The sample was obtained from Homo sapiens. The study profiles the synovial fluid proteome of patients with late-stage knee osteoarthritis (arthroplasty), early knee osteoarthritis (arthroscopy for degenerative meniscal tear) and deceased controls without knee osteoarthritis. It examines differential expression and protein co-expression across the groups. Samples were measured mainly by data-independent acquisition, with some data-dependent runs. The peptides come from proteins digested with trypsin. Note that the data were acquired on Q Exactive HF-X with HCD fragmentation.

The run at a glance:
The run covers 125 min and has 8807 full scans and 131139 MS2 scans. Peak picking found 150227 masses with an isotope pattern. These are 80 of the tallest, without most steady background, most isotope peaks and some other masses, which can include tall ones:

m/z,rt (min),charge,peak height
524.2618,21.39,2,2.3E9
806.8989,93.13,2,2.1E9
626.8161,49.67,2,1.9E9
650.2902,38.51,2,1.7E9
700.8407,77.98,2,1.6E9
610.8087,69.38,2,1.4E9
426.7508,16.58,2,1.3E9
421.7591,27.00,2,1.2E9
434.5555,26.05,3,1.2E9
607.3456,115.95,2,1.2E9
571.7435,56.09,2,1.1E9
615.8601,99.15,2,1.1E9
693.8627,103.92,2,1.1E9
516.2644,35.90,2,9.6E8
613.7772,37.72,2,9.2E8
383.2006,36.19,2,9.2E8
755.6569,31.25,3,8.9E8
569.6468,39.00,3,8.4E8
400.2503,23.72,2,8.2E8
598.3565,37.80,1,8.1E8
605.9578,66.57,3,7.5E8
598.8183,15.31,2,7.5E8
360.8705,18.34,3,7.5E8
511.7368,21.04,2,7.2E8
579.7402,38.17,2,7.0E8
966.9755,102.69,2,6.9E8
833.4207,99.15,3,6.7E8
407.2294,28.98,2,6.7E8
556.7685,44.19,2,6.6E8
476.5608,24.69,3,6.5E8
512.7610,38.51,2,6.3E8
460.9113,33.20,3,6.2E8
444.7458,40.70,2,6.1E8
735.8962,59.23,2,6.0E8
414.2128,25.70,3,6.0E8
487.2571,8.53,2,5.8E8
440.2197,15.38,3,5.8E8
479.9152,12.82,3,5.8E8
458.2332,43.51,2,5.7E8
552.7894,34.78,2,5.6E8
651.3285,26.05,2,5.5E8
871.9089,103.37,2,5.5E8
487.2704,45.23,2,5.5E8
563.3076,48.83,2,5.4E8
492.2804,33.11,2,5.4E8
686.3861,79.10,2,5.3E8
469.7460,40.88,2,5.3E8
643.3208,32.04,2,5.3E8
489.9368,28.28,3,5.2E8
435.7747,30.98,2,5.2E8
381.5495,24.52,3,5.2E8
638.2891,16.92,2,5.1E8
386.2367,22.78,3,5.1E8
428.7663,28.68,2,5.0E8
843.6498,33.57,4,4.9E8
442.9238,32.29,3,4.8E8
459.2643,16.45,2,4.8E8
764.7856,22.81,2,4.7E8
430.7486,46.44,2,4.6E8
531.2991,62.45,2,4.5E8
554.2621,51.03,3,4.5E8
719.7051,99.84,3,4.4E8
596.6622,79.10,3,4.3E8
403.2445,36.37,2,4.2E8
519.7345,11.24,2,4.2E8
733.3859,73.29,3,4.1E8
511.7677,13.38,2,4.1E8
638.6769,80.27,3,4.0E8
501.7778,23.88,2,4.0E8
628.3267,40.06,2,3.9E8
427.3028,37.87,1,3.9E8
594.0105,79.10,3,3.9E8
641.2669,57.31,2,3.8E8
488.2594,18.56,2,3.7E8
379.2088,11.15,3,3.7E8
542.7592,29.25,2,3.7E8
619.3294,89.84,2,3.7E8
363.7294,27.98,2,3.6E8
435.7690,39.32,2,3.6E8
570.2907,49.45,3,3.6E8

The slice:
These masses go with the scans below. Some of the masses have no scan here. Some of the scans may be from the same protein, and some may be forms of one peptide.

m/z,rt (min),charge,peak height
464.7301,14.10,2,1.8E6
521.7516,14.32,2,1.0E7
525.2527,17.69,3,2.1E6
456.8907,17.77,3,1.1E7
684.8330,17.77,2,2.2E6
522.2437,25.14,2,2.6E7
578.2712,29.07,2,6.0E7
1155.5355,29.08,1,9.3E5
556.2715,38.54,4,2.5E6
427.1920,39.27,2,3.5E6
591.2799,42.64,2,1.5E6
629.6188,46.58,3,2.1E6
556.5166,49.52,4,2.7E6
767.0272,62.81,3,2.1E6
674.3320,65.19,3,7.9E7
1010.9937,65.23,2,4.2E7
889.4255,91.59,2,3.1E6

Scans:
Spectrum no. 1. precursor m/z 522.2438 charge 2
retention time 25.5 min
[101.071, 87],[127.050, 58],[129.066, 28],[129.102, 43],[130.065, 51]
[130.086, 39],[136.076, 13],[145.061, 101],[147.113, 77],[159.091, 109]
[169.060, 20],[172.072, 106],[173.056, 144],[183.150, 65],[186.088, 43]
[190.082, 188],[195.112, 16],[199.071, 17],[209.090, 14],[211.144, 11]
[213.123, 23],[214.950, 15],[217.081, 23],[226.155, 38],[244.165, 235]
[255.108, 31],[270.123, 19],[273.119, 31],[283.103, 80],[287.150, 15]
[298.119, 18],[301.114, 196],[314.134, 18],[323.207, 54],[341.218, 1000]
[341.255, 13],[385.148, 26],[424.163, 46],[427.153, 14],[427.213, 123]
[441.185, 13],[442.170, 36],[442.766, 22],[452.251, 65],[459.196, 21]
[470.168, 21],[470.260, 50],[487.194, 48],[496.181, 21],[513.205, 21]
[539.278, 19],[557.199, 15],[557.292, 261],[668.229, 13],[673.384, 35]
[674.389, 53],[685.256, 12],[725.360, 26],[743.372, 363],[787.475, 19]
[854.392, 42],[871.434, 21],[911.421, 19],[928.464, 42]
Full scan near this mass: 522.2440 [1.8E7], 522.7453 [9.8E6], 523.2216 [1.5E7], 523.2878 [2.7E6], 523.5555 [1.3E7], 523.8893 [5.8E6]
Proposed peptide: N[+0.9840]GQWSEPPK
Est. probability: 98%
Also possible: none
Source protein: Complement factor H (CFH, P08603) (or a close relative)
Ion assignments: 147.113 = y1, 244.165 = y2, 341.218 = y3, 470.260 = y4, 557.292 = y5, 743.372 = y6, 871.434 = y7, 173.056 = b2, 301.114 = b3, 487.194 = b4, 129.102 = y1-H2O, 130.086 = y1-NH3, 226.155 = y2-H2O, 323.207 = y3-H2O, 452.251 = y4-H2O, 539.278 = y5-H2O, 725.360 = y6-H2O, 427.213 = y7-H2O++, 911.421 = y8-NH3, 283.103 = b3-H2O, 470.168 = b4-NH3, 557.199 = b5-NH3, 685.256 = b6-H2O, 145.061 = a2, 273.119 = a3, 459.196 = a4, 186.088 = int. GQ, 195.112 = int. PP, 199.071 = int. SE-H2O, 217.081 = int. SE, 314.134 = int. SEP, 101.071 = imm(Q), 159.091 = imm(W)

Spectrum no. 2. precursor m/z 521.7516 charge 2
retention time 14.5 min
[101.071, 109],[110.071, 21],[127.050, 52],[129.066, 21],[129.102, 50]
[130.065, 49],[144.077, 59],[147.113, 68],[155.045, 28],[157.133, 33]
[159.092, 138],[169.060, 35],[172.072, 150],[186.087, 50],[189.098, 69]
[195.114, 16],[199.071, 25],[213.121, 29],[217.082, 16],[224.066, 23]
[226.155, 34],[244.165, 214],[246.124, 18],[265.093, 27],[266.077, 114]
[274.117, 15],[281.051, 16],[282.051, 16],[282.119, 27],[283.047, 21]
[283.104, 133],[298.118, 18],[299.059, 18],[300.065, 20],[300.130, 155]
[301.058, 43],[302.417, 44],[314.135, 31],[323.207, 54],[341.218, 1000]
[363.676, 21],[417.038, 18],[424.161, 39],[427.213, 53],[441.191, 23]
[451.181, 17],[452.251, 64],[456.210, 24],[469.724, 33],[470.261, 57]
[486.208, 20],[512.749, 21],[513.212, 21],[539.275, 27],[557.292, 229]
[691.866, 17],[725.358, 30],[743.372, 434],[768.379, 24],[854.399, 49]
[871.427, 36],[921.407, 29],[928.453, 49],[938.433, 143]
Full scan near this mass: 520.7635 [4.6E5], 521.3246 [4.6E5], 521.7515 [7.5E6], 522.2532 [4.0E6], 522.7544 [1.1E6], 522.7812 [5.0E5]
Compared with scan 1, this peptide measures about 0.98 Da lighter. Shared peaks include scan 1's y1, y2, y3, y4, y5, y6 and y7. Moved by the same mass: scan 1's b2 to 172.072, b3 to 300.130, b4 to 486.208.
Proposed peptide: NGQWSEPPK
Est. probability: 99%
Also possible: none
Source protein: Complement factor H (CFH, P08603) (or a close relative)
Ion assignments: 147.113 = y1, 244.165 = y2, 341.218 = y3, 470.261 = y4, 557.292 = y5, 743.372 = y6, 871.427 = y7, 928.453 = y8, 172.072 = b2, 300.130 = b3, 486.208 = b4, 129.102 = y1-H2O, 226.155 = y2-H2O, 323.207 = y3-H2O, 452.251 = y4-H2O, 725.358 = y6-H2O, 363.676 = y6-NH3++, 854.399 = y7-NH3, 427.213 = y7-H2O++, 155.045 = b2-NH3, 282.119 = b3-H2O, 283.104 = b3-NH3, 144.077 = a2, 512.749 = precursor-H2O++, 186.087 = int. GQ, 195.114 = int. PP, 199.071 = int. SE-H2O, 217.082 = int. SE, 246.124 = int. WS-CO, 274.117 = int. WS, 314.135 = int. SEP, 101.071 = imm(Q), 159.092 = imm(W)

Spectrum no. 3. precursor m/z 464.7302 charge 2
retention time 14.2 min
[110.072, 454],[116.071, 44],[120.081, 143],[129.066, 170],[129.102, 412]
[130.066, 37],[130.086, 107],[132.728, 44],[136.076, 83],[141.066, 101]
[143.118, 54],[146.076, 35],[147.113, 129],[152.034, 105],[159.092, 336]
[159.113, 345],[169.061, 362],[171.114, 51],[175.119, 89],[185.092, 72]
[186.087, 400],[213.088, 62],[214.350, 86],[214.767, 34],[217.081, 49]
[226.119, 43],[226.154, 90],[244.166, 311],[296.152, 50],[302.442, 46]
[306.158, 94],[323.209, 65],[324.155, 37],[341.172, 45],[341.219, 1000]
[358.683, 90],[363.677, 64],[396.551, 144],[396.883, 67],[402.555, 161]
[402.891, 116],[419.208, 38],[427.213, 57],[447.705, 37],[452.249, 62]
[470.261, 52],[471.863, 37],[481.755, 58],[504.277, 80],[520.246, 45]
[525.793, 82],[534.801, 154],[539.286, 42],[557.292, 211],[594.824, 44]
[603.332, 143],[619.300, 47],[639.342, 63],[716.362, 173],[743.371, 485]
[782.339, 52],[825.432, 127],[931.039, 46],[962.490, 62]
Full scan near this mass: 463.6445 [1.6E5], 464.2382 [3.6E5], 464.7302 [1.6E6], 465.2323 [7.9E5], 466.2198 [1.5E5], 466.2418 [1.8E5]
Relative to scan 2, this peptide measures about 114.04 Da lighter. The peaks in common include scan 2's y1, y2, y3, y4, y5 and y6. Moved by the same mass: scan 2's b3 to 186.087 (b2 here).
Proposed peptide: GQWSEPPK
Est. probability: 99%
Also possible: none
Source protein: Complement factor H (CFH, P08603) (or a close relative)
Ion assignments: 147.113 = y1, 244.166 = y2, 341.219 = y3, 470.261 = y4, 557.292 = y5, 743.371 = y6, 186.087 = b2, 782.339 = b7, 129.102 = y1-H2O, 130.086 = y1-NH3, 226.154 = y2-H2O, 323.209 = y3-H2O, 452.249 = y4-H2O, 539.286 = y5-H2O, 363.677 = y6-NH3++, 427.213 = y7-H2O++, 169.061 = b2-NH3, 217.081 = int. SE, 324.155 = int. EPP, 159.092 = imm(W)

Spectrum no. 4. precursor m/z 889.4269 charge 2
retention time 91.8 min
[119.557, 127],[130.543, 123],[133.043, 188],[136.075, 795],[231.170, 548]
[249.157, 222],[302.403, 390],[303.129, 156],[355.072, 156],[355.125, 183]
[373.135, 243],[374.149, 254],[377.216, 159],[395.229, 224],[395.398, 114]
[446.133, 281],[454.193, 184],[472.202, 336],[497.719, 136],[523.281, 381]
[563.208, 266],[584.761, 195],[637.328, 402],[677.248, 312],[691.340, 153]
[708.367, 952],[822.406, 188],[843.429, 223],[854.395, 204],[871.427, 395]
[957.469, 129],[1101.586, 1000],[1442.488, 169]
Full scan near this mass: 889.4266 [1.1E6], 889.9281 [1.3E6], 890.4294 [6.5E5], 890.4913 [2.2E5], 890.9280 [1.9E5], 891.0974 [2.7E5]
Proposed peptide: DTSC[+57.0215]VNPPTVQNAYIV
Est. probability: 60%
Also possible: another sequence or form, 40%
Source protein: Complement factor H (CFH, P08603), if the peptide is right
Ion assignments: 231.170 = y2, 1101.586 = y10, 563.208 = b5, 677.248 = b6, 446.133 = b4-H2O, 374.149 = int. C[+57.0215]VN, 395.229 = int. PPTV, 637.328 = int. PPTVQN, 133.043 = imm(C(cam)), 136.075 = imm(Y)

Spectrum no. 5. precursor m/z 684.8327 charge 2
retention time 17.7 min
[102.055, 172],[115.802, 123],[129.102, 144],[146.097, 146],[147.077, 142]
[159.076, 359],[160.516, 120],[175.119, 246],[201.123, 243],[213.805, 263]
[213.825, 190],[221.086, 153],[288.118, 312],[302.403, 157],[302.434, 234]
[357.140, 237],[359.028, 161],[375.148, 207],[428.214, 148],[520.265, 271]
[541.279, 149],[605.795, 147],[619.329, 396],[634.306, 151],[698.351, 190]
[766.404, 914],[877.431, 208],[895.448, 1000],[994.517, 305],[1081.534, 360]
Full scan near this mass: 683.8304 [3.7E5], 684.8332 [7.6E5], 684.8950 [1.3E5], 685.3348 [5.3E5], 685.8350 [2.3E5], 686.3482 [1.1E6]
Proposed peptide: TGESVEFVC[+57.0215]K[+57.0215]R
Est. probability: 90%
Also possible: none
Source protein: Complement factor H (CFH, P08603)
Ion assignments: 175.119 = y1, 520.265 = y3, 619.329 = y4, 766.404 = y5, 895.448 = y6, 994.517 = y7, 1081.534 = y8, 541.279 = y8++, 605.795 = y9++, 634.306 = y10++, 159.076 = b2, 288.118 = b3, 375.148 = b4, 877.431 = y6-H2O, 357.140 = b4-H2O, 102.055 = imm(E)

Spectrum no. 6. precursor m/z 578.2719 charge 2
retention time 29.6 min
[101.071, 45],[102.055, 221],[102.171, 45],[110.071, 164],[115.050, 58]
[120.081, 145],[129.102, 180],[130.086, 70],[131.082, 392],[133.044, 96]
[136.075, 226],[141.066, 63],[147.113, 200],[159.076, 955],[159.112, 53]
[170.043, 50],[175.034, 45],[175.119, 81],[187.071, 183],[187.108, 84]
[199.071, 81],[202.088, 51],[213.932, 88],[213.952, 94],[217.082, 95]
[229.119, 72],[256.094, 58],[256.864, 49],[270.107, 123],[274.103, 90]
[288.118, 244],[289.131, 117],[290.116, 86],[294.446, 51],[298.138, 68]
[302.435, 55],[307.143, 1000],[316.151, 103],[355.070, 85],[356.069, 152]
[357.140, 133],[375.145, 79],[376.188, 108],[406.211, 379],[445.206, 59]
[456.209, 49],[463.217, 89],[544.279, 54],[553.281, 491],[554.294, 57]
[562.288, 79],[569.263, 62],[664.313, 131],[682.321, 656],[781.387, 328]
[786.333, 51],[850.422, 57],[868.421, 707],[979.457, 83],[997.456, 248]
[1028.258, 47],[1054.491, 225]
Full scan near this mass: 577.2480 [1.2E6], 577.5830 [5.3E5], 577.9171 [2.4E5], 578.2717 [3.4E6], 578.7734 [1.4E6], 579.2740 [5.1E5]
Compared with scan 5, this peptide measures about 213.12 Da lighter. The peaks in common include that scan's b2, b3 and b4. Shifted by that mass: that scan's y3 to 307.143 (y2 here), y4 to 406.211 (y3 here), y5 to 553.281 (y4 here), y6 to 682.321 (y5 here), y7 to 781.387 (y6 here).
Proposed peptide: TGESVEFVC[+57.0215]K
Est. probability: 99%
Also possible: none
Source protein: Complement factor H (CFH, P08603)
Ion assignments: 147.113 = y1, 307.143 = y2, 406.211 = y3, 553.281 = y4, 682.321 = y5, 781.387 = y6, 868.421 = y7, 997.456 = y8, 1054.491 = y9, 159.076 = b2, 288.118 = b3, 375.145 = b4, 129.102 = y1-H2O, 130.086 = y1-NH3, 289.131 = y2-H2O, 290.116 = y2-NH3, 664.313 = y5-H2O, 850.422 = y7-H2O, 979.457 = y8-H2O, 141.066 = b2-H2O, 270.107 = b3-H2O, 357.140 = b4-H2O, 456.209 = b5-H2O, 131.082 = a2, 569.263 = precursor-H2O++, 159.112 = int. SV-CO, 187.071 = int. GE, 187.108 = int. SV, 199.071 = int. ES-H2O, 217.082 = int. ES, 229.119 = int. VE, 256.094 = int. GES-H2O, 274.103 = int. GES, 298.138 = int. ESV-H2O, 316.151 = int. ESV, 376.188 = int. VEF, 463.217 = int. SVEF, 102.055 = imm(E), 120.081 = imm(F), 133.044 = imm(C(cam))

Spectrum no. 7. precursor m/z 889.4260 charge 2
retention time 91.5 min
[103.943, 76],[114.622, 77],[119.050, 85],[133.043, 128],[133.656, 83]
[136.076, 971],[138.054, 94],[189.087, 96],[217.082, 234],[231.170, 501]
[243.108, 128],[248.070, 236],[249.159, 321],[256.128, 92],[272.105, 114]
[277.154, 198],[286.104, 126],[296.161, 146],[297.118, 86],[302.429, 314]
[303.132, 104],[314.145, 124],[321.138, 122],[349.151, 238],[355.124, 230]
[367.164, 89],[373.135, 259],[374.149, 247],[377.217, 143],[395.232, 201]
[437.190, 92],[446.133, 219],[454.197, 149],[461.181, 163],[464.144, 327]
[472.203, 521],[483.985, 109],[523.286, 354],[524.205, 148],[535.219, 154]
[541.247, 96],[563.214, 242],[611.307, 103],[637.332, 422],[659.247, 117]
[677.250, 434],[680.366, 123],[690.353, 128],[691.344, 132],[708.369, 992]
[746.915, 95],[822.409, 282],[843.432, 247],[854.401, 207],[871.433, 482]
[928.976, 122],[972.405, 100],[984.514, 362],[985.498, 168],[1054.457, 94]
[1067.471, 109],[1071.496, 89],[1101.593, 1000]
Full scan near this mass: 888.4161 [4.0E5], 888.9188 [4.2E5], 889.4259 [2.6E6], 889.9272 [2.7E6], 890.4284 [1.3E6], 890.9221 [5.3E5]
Proposed peptide: DTSC[+57.0215]VNPPTVQNAYIV
Est. probability: 90%
Also possible: none
Source protein: Complement factor H (CFH, P08603)
Ion assignments: 231.170 = y2, 1101.593 = y10, 217.082 = b2, 464.144 = b4, 563.214 = b5, 677.250 = b6, 972.405 = b9, 690.353 = y6-NH3, 286.104 = b3-H2O, 446.133 = b4-H2O, 659.247 = b6-H2O, 1054.457 = b10-NH3, 189.087 = a2, 535.219 = a5, 296.161 = int. PPT, 314.145 = int. QNA, 349.151 = int. NAY, 374.149 = int. C[+57.0215]VN, 395.232 = int. PPTV, 461.181 = int. SC[+57.0215]VN, 523.286 = int. PPTVQ, 637.332 = int. PPTVQN, 133.043 = imm(C(cam)), 136.076 = imm(Y)

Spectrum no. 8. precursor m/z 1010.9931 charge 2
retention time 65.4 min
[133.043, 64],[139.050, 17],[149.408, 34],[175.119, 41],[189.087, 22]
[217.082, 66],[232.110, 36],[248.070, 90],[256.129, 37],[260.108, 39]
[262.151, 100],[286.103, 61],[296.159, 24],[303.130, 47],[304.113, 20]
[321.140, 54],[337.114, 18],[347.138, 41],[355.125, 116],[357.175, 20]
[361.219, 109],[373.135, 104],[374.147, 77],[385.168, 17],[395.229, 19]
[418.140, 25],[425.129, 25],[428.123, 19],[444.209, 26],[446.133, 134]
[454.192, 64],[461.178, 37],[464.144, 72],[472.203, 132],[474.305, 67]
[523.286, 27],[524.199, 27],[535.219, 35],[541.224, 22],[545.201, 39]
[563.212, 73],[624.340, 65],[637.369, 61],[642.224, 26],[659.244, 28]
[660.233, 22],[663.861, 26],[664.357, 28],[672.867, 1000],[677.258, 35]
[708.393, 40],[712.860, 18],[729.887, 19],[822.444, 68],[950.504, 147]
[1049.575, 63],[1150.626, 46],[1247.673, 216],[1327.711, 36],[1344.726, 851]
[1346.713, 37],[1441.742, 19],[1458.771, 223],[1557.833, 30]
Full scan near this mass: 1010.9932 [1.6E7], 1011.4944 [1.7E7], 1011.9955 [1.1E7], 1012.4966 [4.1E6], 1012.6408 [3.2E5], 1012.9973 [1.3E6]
Relative to scan 7, the neutral mass is about 243.13 Da heavier. Recurring here: scan 7's b2, b4, b5 and b6. Moved by the same mass: that scan's y2 to 474.305 (y4 here), y10 to 1344.726 (y12 here).
Proposed peptide: DTSC[+57.0215]VNPPTVQNAYIVSR
Est. probability: 99%
Also possible: none
Source protein: Complement factor H (CFH, P08603)
Ion assignments: 175.119 = y1, 262.151 = y2, 361.219 = y3, 474.305 = y4, 637.369 = y5, 822.444 = y7, 950.504 = y8, 1049.575 = y9, 1150.626 = y10, 1247.673 = y11, 624.340 = y11++, 1344.726 = y12, 672.867 = y12++, 1458.771 = y13, 729.887 = y13++, 1557.833 = y14, 217.082 = b2, 304.113 = b3, 464.144 = b4, 563.212 = b5, 677.258 = b6, 1327.711 = y12-NH3, 663.861 = y12-H2O++, 664.357 = y12-NH3++, 1441.742 = y13-NH3, 286.103 = b3-H2O, 446.133 = b4-H2O, 545.201 = b5-H2O, 659.244 = b6-H2O, 660.233 = b6-NH3, 189.087 = a2, 535.219 = a5, 232.110 = int. C[+57.0215]V-CO, 248.070 = int. SC[+57.0215], 260.108 = int. C[+57.0215]V, 296.159 = int. PPT, 347.138 = int. SC[+57.0215]V, 374.147 = int. C[+57.0215]VN, 395.229 = int. PPTV, 461.178 = int. SC[+57.0215]VN, 523.286 = int. PPTVQ, 133.043 = imm(C(cam))

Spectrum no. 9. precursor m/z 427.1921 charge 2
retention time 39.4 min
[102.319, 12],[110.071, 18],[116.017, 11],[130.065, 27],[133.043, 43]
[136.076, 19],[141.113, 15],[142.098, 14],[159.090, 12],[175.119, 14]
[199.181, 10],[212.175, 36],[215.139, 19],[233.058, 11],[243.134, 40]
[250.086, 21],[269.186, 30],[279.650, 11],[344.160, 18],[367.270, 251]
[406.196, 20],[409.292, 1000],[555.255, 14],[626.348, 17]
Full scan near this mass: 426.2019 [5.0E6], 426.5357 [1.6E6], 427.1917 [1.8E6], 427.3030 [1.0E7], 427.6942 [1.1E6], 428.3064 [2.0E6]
Proposed peptide: no peptide assigned

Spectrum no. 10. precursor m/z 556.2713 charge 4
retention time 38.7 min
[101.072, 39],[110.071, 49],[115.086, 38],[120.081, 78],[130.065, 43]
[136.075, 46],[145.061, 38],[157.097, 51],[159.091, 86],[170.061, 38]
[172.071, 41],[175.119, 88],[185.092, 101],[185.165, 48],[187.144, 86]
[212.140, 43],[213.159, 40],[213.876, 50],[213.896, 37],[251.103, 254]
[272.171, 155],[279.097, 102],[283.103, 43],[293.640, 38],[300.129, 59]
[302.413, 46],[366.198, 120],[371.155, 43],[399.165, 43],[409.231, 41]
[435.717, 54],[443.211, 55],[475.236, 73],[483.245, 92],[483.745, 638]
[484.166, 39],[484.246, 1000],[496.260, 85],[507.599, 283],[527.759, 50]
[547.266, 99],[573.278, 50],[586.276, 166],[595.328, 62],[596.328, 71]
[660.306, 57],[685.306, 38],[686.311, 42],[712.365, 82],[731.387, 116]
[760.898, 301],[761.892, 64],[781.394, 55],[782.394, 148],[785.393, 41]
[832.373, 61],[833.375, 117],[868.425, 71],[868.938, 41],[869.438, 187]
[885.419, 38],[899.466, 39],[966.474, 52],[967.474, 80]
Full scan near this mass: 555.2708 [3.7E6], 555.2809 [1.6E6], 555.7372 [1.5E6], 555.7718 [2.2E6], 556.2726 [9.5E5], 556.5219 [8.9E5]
Proposed peptide: NGQWSEPPK[+57.0215]C[+57.0215]LHPC[+57.0215]VISR
Est. probability: 20%
Also possible: NGQWSEPPKC[+57.0215]LH[+57.0215]PC[+57.0215]VISR, 20%; another sequence or form, 60%
These differ only in where the modification sits.
Source protein: Complement factor H (CFH, P08603) (or a close relative), if the peptide is right
Ion assignments, taking the likeliest candidate: 175.119 = y1, 731.387 = y6, 366.198 = y6++, 712.365 = y11++, 760.898 = y12++, 507.599 = y12+++, 868.938 = y14++, 527.759 = y17++++, 172.071 = b2, 300.129 = b3, 283.103 = b3-NH3, 443.211 = int. PK[+57.0215]C[+57.0215], 101.072 = imm(Q), 110.071 = imm(H), 159.091 = imm(W)

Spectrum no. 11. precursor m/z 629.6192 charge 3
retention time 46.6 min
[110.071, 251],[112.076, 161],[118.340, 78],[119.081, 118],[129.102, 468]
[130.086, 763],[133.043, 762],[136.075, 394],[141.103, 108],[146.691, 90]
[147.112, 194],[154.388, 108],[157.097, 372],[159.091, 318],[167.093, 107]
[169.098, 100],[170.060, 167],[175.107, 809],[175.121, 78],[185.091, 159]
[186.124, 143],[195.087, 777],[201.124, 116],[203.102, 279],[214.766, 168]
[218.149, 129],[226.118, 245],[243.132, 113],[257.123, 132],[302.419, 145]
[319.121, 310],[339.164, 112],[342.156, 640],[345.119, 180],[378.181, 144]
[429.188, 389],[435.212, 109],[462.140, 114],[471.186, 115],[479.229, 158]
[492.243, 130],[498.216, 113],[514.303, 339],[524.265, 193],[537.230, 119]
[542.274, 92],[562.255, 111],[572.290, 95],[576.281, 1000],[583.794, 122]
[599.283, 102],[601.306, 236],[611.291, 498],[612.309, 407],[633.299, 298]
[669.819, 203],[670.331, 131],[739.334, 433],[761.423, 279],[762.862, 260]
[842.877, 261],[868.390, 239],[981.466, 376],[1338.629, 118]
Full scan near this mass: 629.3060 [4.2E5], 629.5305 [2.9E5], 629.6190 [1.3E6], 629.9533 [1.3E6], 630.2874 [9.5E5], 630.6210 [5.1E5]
Proposed peptide: TTC[+57.0215]WDGK[+57.0215]LEYPTC[+57.0215]AK
Est. probability: 90%
Also possible: none
Source protein: Complement factor H (CFH, P08603) (or a close relative)
Ion assignments: 147.112 = y1, 218.149 = y2, 378.181 = y3, 479.229 = y4, 576.281 = y5, 739.334 = y6, 868.390 = y7, 981.466 = y8, 583.794 = y9++, 612.309 = y10++, 1338.629 = y11, 669.819 = y11++, 762.862 = y12++, 842.877 = y13++, 562.255 = y13+++, 203.102 = b2, 129.102 = y1-H2O, 130.086 = y1-NH3, 201.124 = y2-NH3, 185.091 = b2-H2O, 345.119 = b3-H2O, 175.107 = a2, 243.132 = int. LE, 462.140 = int. C[+57.0215]WD, 133.043 = imm(C(cam)), 136.075 = imm(Y), 159.091 = imm(W)

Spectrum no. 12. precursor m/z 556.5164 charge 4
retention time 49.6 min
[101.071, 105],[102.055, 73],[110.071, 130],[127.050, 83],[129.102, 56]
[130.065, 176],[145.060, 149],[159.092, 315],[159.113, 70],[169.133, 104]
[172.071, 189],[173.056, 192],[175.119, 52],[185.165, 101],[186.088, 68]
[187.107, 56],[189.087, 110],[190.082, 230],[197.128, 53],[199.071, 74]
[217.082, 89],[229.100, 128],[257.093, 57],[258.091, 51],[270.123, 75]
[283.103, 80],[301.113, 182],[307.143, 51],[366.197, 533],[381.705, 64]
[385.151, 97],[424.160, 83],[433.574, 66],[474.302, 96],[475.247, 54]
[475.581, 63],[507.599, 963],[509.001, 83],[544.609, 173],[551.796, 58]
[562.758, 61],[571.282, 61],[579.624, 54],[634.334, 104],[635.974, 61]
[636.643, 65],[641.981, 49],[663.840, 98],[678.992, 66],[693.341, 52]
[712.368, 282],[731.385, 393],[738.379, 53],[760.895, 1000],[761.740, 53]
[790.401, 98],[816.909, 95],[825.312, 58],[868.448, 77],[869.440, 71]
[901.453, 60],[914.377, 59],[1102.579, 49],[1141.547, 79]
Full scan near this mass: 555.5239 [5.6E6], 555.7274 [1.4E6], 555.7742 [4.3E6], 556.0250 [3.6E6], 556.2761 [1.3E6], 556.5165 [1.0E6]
Proposed peptide: NGQWSEPPK[+58.0055]C[+57.0215]LHPC[+57.0215]VISR
Est. probability: 70%
Also possible: another sequence or form, 30%
Source protein: Complement factor H (CFH, P08603) (or a close relative), if the peptide is right
Ion assignments: 175.119 = y1, 474.302 = y4, 634.334 = y5, 731.385 = y6, 366.197 = y6++, 868.448 = y7, 1141.547 = y9, 571.282 = y9++, 475.581 = y11+++, 641.981 = y15+++, 172.071 = b2, 816.909 = y13-H2O++, 283.103 = b3-NH3, 101.071 = imm(Q), 102.055 = imm(E), 110.071 = imm(H), 159.092 = imm(W)

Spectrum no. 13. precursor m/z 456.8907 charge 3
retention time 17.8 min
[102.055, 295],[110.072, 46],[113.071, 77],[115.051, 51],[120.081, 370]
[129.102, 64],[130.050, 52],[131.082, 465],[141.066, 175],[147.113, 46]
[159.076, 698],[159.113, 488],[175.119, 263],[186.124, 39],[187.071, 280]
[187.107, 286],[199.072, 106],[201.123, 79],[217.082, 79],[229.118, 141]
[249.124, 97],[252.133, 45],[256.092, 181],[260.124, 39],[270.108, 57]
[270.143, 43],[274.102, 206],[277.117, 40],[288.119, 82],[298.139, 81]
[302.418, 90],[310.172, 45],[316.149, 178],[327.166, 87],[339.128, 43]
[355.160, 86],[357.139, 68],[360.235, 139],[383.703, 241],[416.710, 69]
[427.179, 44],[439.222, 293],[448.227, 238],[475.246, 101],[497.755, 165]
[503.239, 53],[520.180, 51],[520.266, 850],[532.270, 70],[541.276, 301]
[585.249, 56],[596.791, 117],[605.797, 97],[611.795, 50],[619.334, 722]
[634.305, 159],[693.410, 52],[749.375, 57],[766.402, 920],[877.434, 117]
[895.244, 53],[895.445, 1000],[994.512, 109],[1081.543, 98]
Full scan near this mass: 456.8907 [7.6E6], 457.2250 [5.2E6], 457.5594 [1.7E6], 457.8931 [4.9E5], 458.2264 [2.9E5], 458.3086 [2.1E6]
The same neutral mass as scan 5, at another charge and at about the same time. Recurring here: scan 5's y4, y5, y6, y7, y8, y8++, y9++ and y10++.
Proposed peptide: TGESVEFVC[+57.0215]K[+57.0215]R
Est. probability: 90%
Also possible: none
Source protein: Complement factor H (CFH, P08603)
Ion assignments: 175.119 = y1, 360.235 = y2, 520.266 = y3, 619.334 = y4, 310.172 = y4++, 766.402 = y5, 383.703 = y5++, 895.445 = y6, 448.227 = y6++, 994.512 = y7, 497.755 = y7++, 1081.543 = y8, 541.276 = y8++, 605.797 = y9++, 634.305 = y10++, 159.076 = b2, 288.119 = b3, 503.239 = y3-NH3, 749.375 = y5-NH3, 877.434 = y6-H2O, 439.222 = y6-H2O++, 532.270 = y8-H2O++, 596.791 = y9-H2O++, 141.066 = b2-H2O, 270.108 = b3-H2O, 357.139 = b4-H2O, 585.249 = b6-H2O, 131.082 = a2, 260.124 = a3, 159.113 = int. SV-CO, 187.071 = int. GE, 187.107 = int. SV, 199.072 = int. ES-H2O, 201.123 = int. VE-CO, 217.082 = int. ES, 229.118 = int. VE, 249.124 = int. EF-CO, 256.092 = int. GES-H2O, 274.102 = int. GES, 277.117 = int. EF, 298.139 = int. ESV-H2O, 316.149 = int. ESV, 102.055 = imm(E), 120.081 = imm(F)

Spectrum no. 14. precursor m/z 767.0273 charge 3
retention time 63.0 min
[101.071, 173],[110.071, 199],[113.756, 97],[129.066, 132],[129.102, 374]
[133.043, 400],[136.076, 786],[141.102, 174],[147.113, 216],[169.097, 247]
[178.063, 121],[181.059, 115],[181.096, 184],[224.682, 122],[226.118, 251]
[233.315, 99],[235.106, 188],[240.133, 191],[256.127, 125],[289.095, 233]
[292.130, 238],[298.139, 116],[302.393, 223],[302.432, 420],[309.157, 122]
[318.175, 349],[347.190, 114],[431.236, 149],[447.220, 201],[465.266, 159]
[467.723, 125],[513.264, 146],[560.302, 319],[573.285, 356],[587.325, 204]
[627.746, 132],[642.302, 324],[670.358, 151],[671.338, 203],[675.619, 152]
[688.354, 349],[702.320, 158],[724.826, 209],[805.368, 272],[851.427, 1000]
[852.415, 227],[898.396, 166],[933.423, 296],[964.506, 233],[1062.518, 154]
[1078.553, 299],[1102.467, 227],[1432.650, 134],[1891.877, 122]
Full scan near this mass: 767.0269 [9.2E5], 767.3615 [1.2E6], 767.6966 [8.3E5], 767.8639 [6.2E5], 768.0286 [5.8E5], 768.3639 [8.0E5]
Proposed peptide: APASSVEYQC[+57.0215]QNLYQLEGNK
Est. probability: 99%
Also possible: none
Source protein: Complement factor H (CFH, P08603) (or a close relative)
Ion assignments: 147.113 = y1, 318.175 = y3, 447.220 = y4, 560.302 = y5, 688.354 = y6, 851.427 = y7, 964.506 = y8, 1078.553 = y9, 169.097 = b2, 240.133 = b3, 513.264 = b6, 642.302 = b7, 805.368 = b8, 933.423 = b9, 129.102 = y1-H2O, 670.358 = y6-H2O, 671.338 = y6-NH3, 309.157 = b4-H2O, 141.102 = a2, 256.127 = int. PAS, 289.095 = int. QC[+57.0215], 292.130 = int. YQ, 101.071 = imm(Q), 133.043 = imm(C(cam)), 136.076 = imm(Y)

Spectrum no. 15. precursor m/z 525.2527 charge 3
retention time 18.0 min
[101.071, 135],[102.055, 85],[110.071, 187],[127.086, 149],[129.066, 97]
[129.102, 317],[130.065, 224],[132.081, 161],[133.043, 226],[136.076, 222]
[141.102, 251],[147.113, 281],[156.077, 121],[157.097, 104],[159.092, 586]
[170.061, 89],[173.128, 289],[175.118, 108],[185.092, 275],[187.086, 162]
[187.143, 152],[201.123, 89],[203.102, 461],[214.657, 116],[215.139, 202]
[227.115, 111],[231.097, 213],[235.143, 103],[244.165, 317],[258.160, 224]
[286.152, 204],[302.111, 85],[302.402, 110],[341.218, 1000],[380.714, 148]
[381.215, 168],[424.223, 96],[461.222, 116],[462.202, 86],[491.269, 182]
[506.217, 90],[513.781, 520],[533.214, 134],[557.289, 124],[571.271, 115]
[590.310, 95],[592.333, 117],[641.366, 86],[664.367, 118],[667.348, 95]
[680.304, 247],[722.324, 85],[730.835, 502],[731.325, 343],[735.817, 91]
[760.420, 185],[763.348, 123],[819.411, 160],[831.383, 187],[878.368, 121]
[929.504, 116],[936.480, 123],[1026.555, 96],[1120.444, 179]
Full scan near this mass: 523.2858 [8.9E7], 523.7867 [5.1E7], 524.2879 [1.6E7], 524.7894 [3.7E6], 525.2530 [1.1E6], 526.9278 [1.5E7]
Compared with scan 1, the neutral mass is about 530.26 Da heavier. Recurring here: scan 1's y1, y2, y3 and y5. Moved by the same mass: that scan's b3 to 831.383 (b7 here).
Proposed peptide: ITC[+57.0215]RN[+0.9840]GQWSEPPK
Est. probability: 90%
Also possible: none
Source protein: Complement factor H (CFH, P08603) (or a close relative)
Ion assignments: 147.113 = y1, 244.165 = y2, 341.218 = y3, 557.289 = y5, 680.304 = y11++, 730.835 = y12++, 215.139 = b2, 831.383 = b7, 129.102 = y1-H2O, 722.324 = y12-NH3++, 187.143 = a2, 533.214 = int. TC[+57.0215]RN[+0.9840], 101.071 = imm(Q), 102.055 = imm(E), 133.043 = imm(C(cam)), 159.092 = imm(W)

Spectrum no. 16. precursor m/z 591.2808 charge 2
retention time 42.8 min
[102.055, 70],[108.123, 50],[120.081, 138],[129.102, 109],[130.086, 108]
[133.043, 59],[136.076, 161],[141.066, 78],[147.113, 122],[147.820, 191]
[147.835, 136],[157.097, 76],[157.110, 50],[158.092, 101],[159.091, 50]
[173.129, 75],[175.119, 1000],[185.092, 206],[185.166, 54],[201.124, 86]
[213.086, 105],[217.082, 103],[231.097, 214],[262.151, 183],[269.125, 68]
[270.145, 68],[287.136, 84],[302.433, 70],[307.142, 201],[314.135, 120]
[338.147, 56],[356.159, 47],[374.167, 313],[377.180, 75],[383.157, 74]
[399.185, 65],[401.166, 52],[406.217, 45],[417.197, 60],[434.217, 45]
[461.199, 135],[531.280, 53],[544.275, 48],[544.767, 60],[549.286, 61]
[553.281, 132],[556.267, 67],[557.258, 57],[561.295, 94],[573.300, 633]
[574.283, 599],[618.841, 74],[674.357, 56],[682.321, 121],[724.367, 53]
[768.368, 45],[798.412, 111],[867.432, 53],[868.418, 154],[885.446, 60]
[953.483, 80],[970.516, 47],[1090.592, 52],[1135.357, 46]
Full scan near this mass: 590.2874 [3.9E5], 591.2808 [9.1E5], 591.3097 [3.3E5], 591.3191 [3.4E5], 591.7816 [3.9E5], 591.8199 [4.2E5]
Relative to scan 6, this peptide measures about 26.02 Da heavier. The peaks in common include scan 6's y1, y2, y3, y4, y5 and y7. Shifted by that mass: scan 6's b2 to 185.092, b3 to 314.135, b4 to 401.166.
Proposed peptide: [+26.0157]-TGESVEFVC[+57.0215]K
Est. probability: 85%
Also possible: another sequence or form, 15%
Source protein: Complement factor H (CFH, P08603)
Ion assignments: 147.113 = y1, 307.142 = y2, 406.217 = y3, 553.281 = y4, 682.321 = y5, 868.418 = y7, 185.092 = b2, 314.135 = b3, 401.166 = b4, 129.102 = y1-H2O, 130.086 = y1-NH3, 383.157 = b4-H2O, 157.097 = a2, 102.055 = imm(E), 120.081 = imm(F), 133.043 = imm(C(cam))

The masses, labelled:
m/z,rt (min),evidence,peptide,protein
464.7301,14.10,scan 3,GQWSEPPK,CFH (or a close relative)
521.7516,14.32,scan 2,NGQWSEPPK,CFH (or a close relative)
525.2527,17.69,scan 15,ITC[+57.0215]RN[+0.9840]GQWSEPPK,CFH (or a close relative)
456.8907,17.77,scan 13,TGESVEFVC[+57.0215]K[+57.0215]R,CFH
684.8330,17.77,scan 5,TGESVEFVC[+57.0215]K[+57.0215]R,CFH
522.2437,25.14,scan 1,N[+0.9840]GQWSEPPK,CFH (or a close relative)
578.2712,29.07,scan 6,TGESVEFVC[+57.0215]K,CFH
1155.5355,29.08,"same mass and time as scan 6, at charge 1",TGESVEFVC[+57.0215]K,CFH
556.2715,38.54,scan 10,NGQWSEPPK[+57.0215]C[+57.0215]LHPC[+57.0215]VISR (only a guess),"CFH (or a close relative), if the peptide is right"
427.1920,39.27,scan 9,unknown,-
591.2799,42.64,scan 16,[+26.0157]-TGESVEFVC[+57.0215]K,CFH
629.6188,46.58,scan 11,TTC[+57.0215]WDGK[+57.0215]LEYPTC[+57.0215]AK,CFH (or a close relative)
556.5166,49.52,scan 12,NGQWSEPPK[+58.0055]C[+57.0215]LHPC[+57.0215]VISR (uncertain),"CFH (or a close relative), if the peptide is right"
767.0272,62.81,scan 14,APASSVEYQC[+57.0215]QNLYQLEGNK,CFH (or a close relative)
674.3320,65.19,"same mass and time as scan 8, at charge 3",DTSC[+57.0215]VNPPTVQNAYIVSR,CFH
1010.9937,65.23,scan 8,DTSC[+57.0215]VNPPTVQNAYIVSR,CFH
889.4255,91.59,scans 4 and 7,DTSC[+57.0215]VNPPTVQNAYIV,CFH

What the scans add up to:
- Scans 1, 2, 3, 5, 6, 7, 8, 11, 13, 14, 15 and 16: 9 peptides of Complement factor H (CFH, P08603). These scans cover residues 1045-1062, 1129-1148, 1150-1162, 1193-1203 and 1216-1230 of its 1231 residues. 5 of the peptides could also come from a close relative. Scans 4, 10 and 12 may belong here too.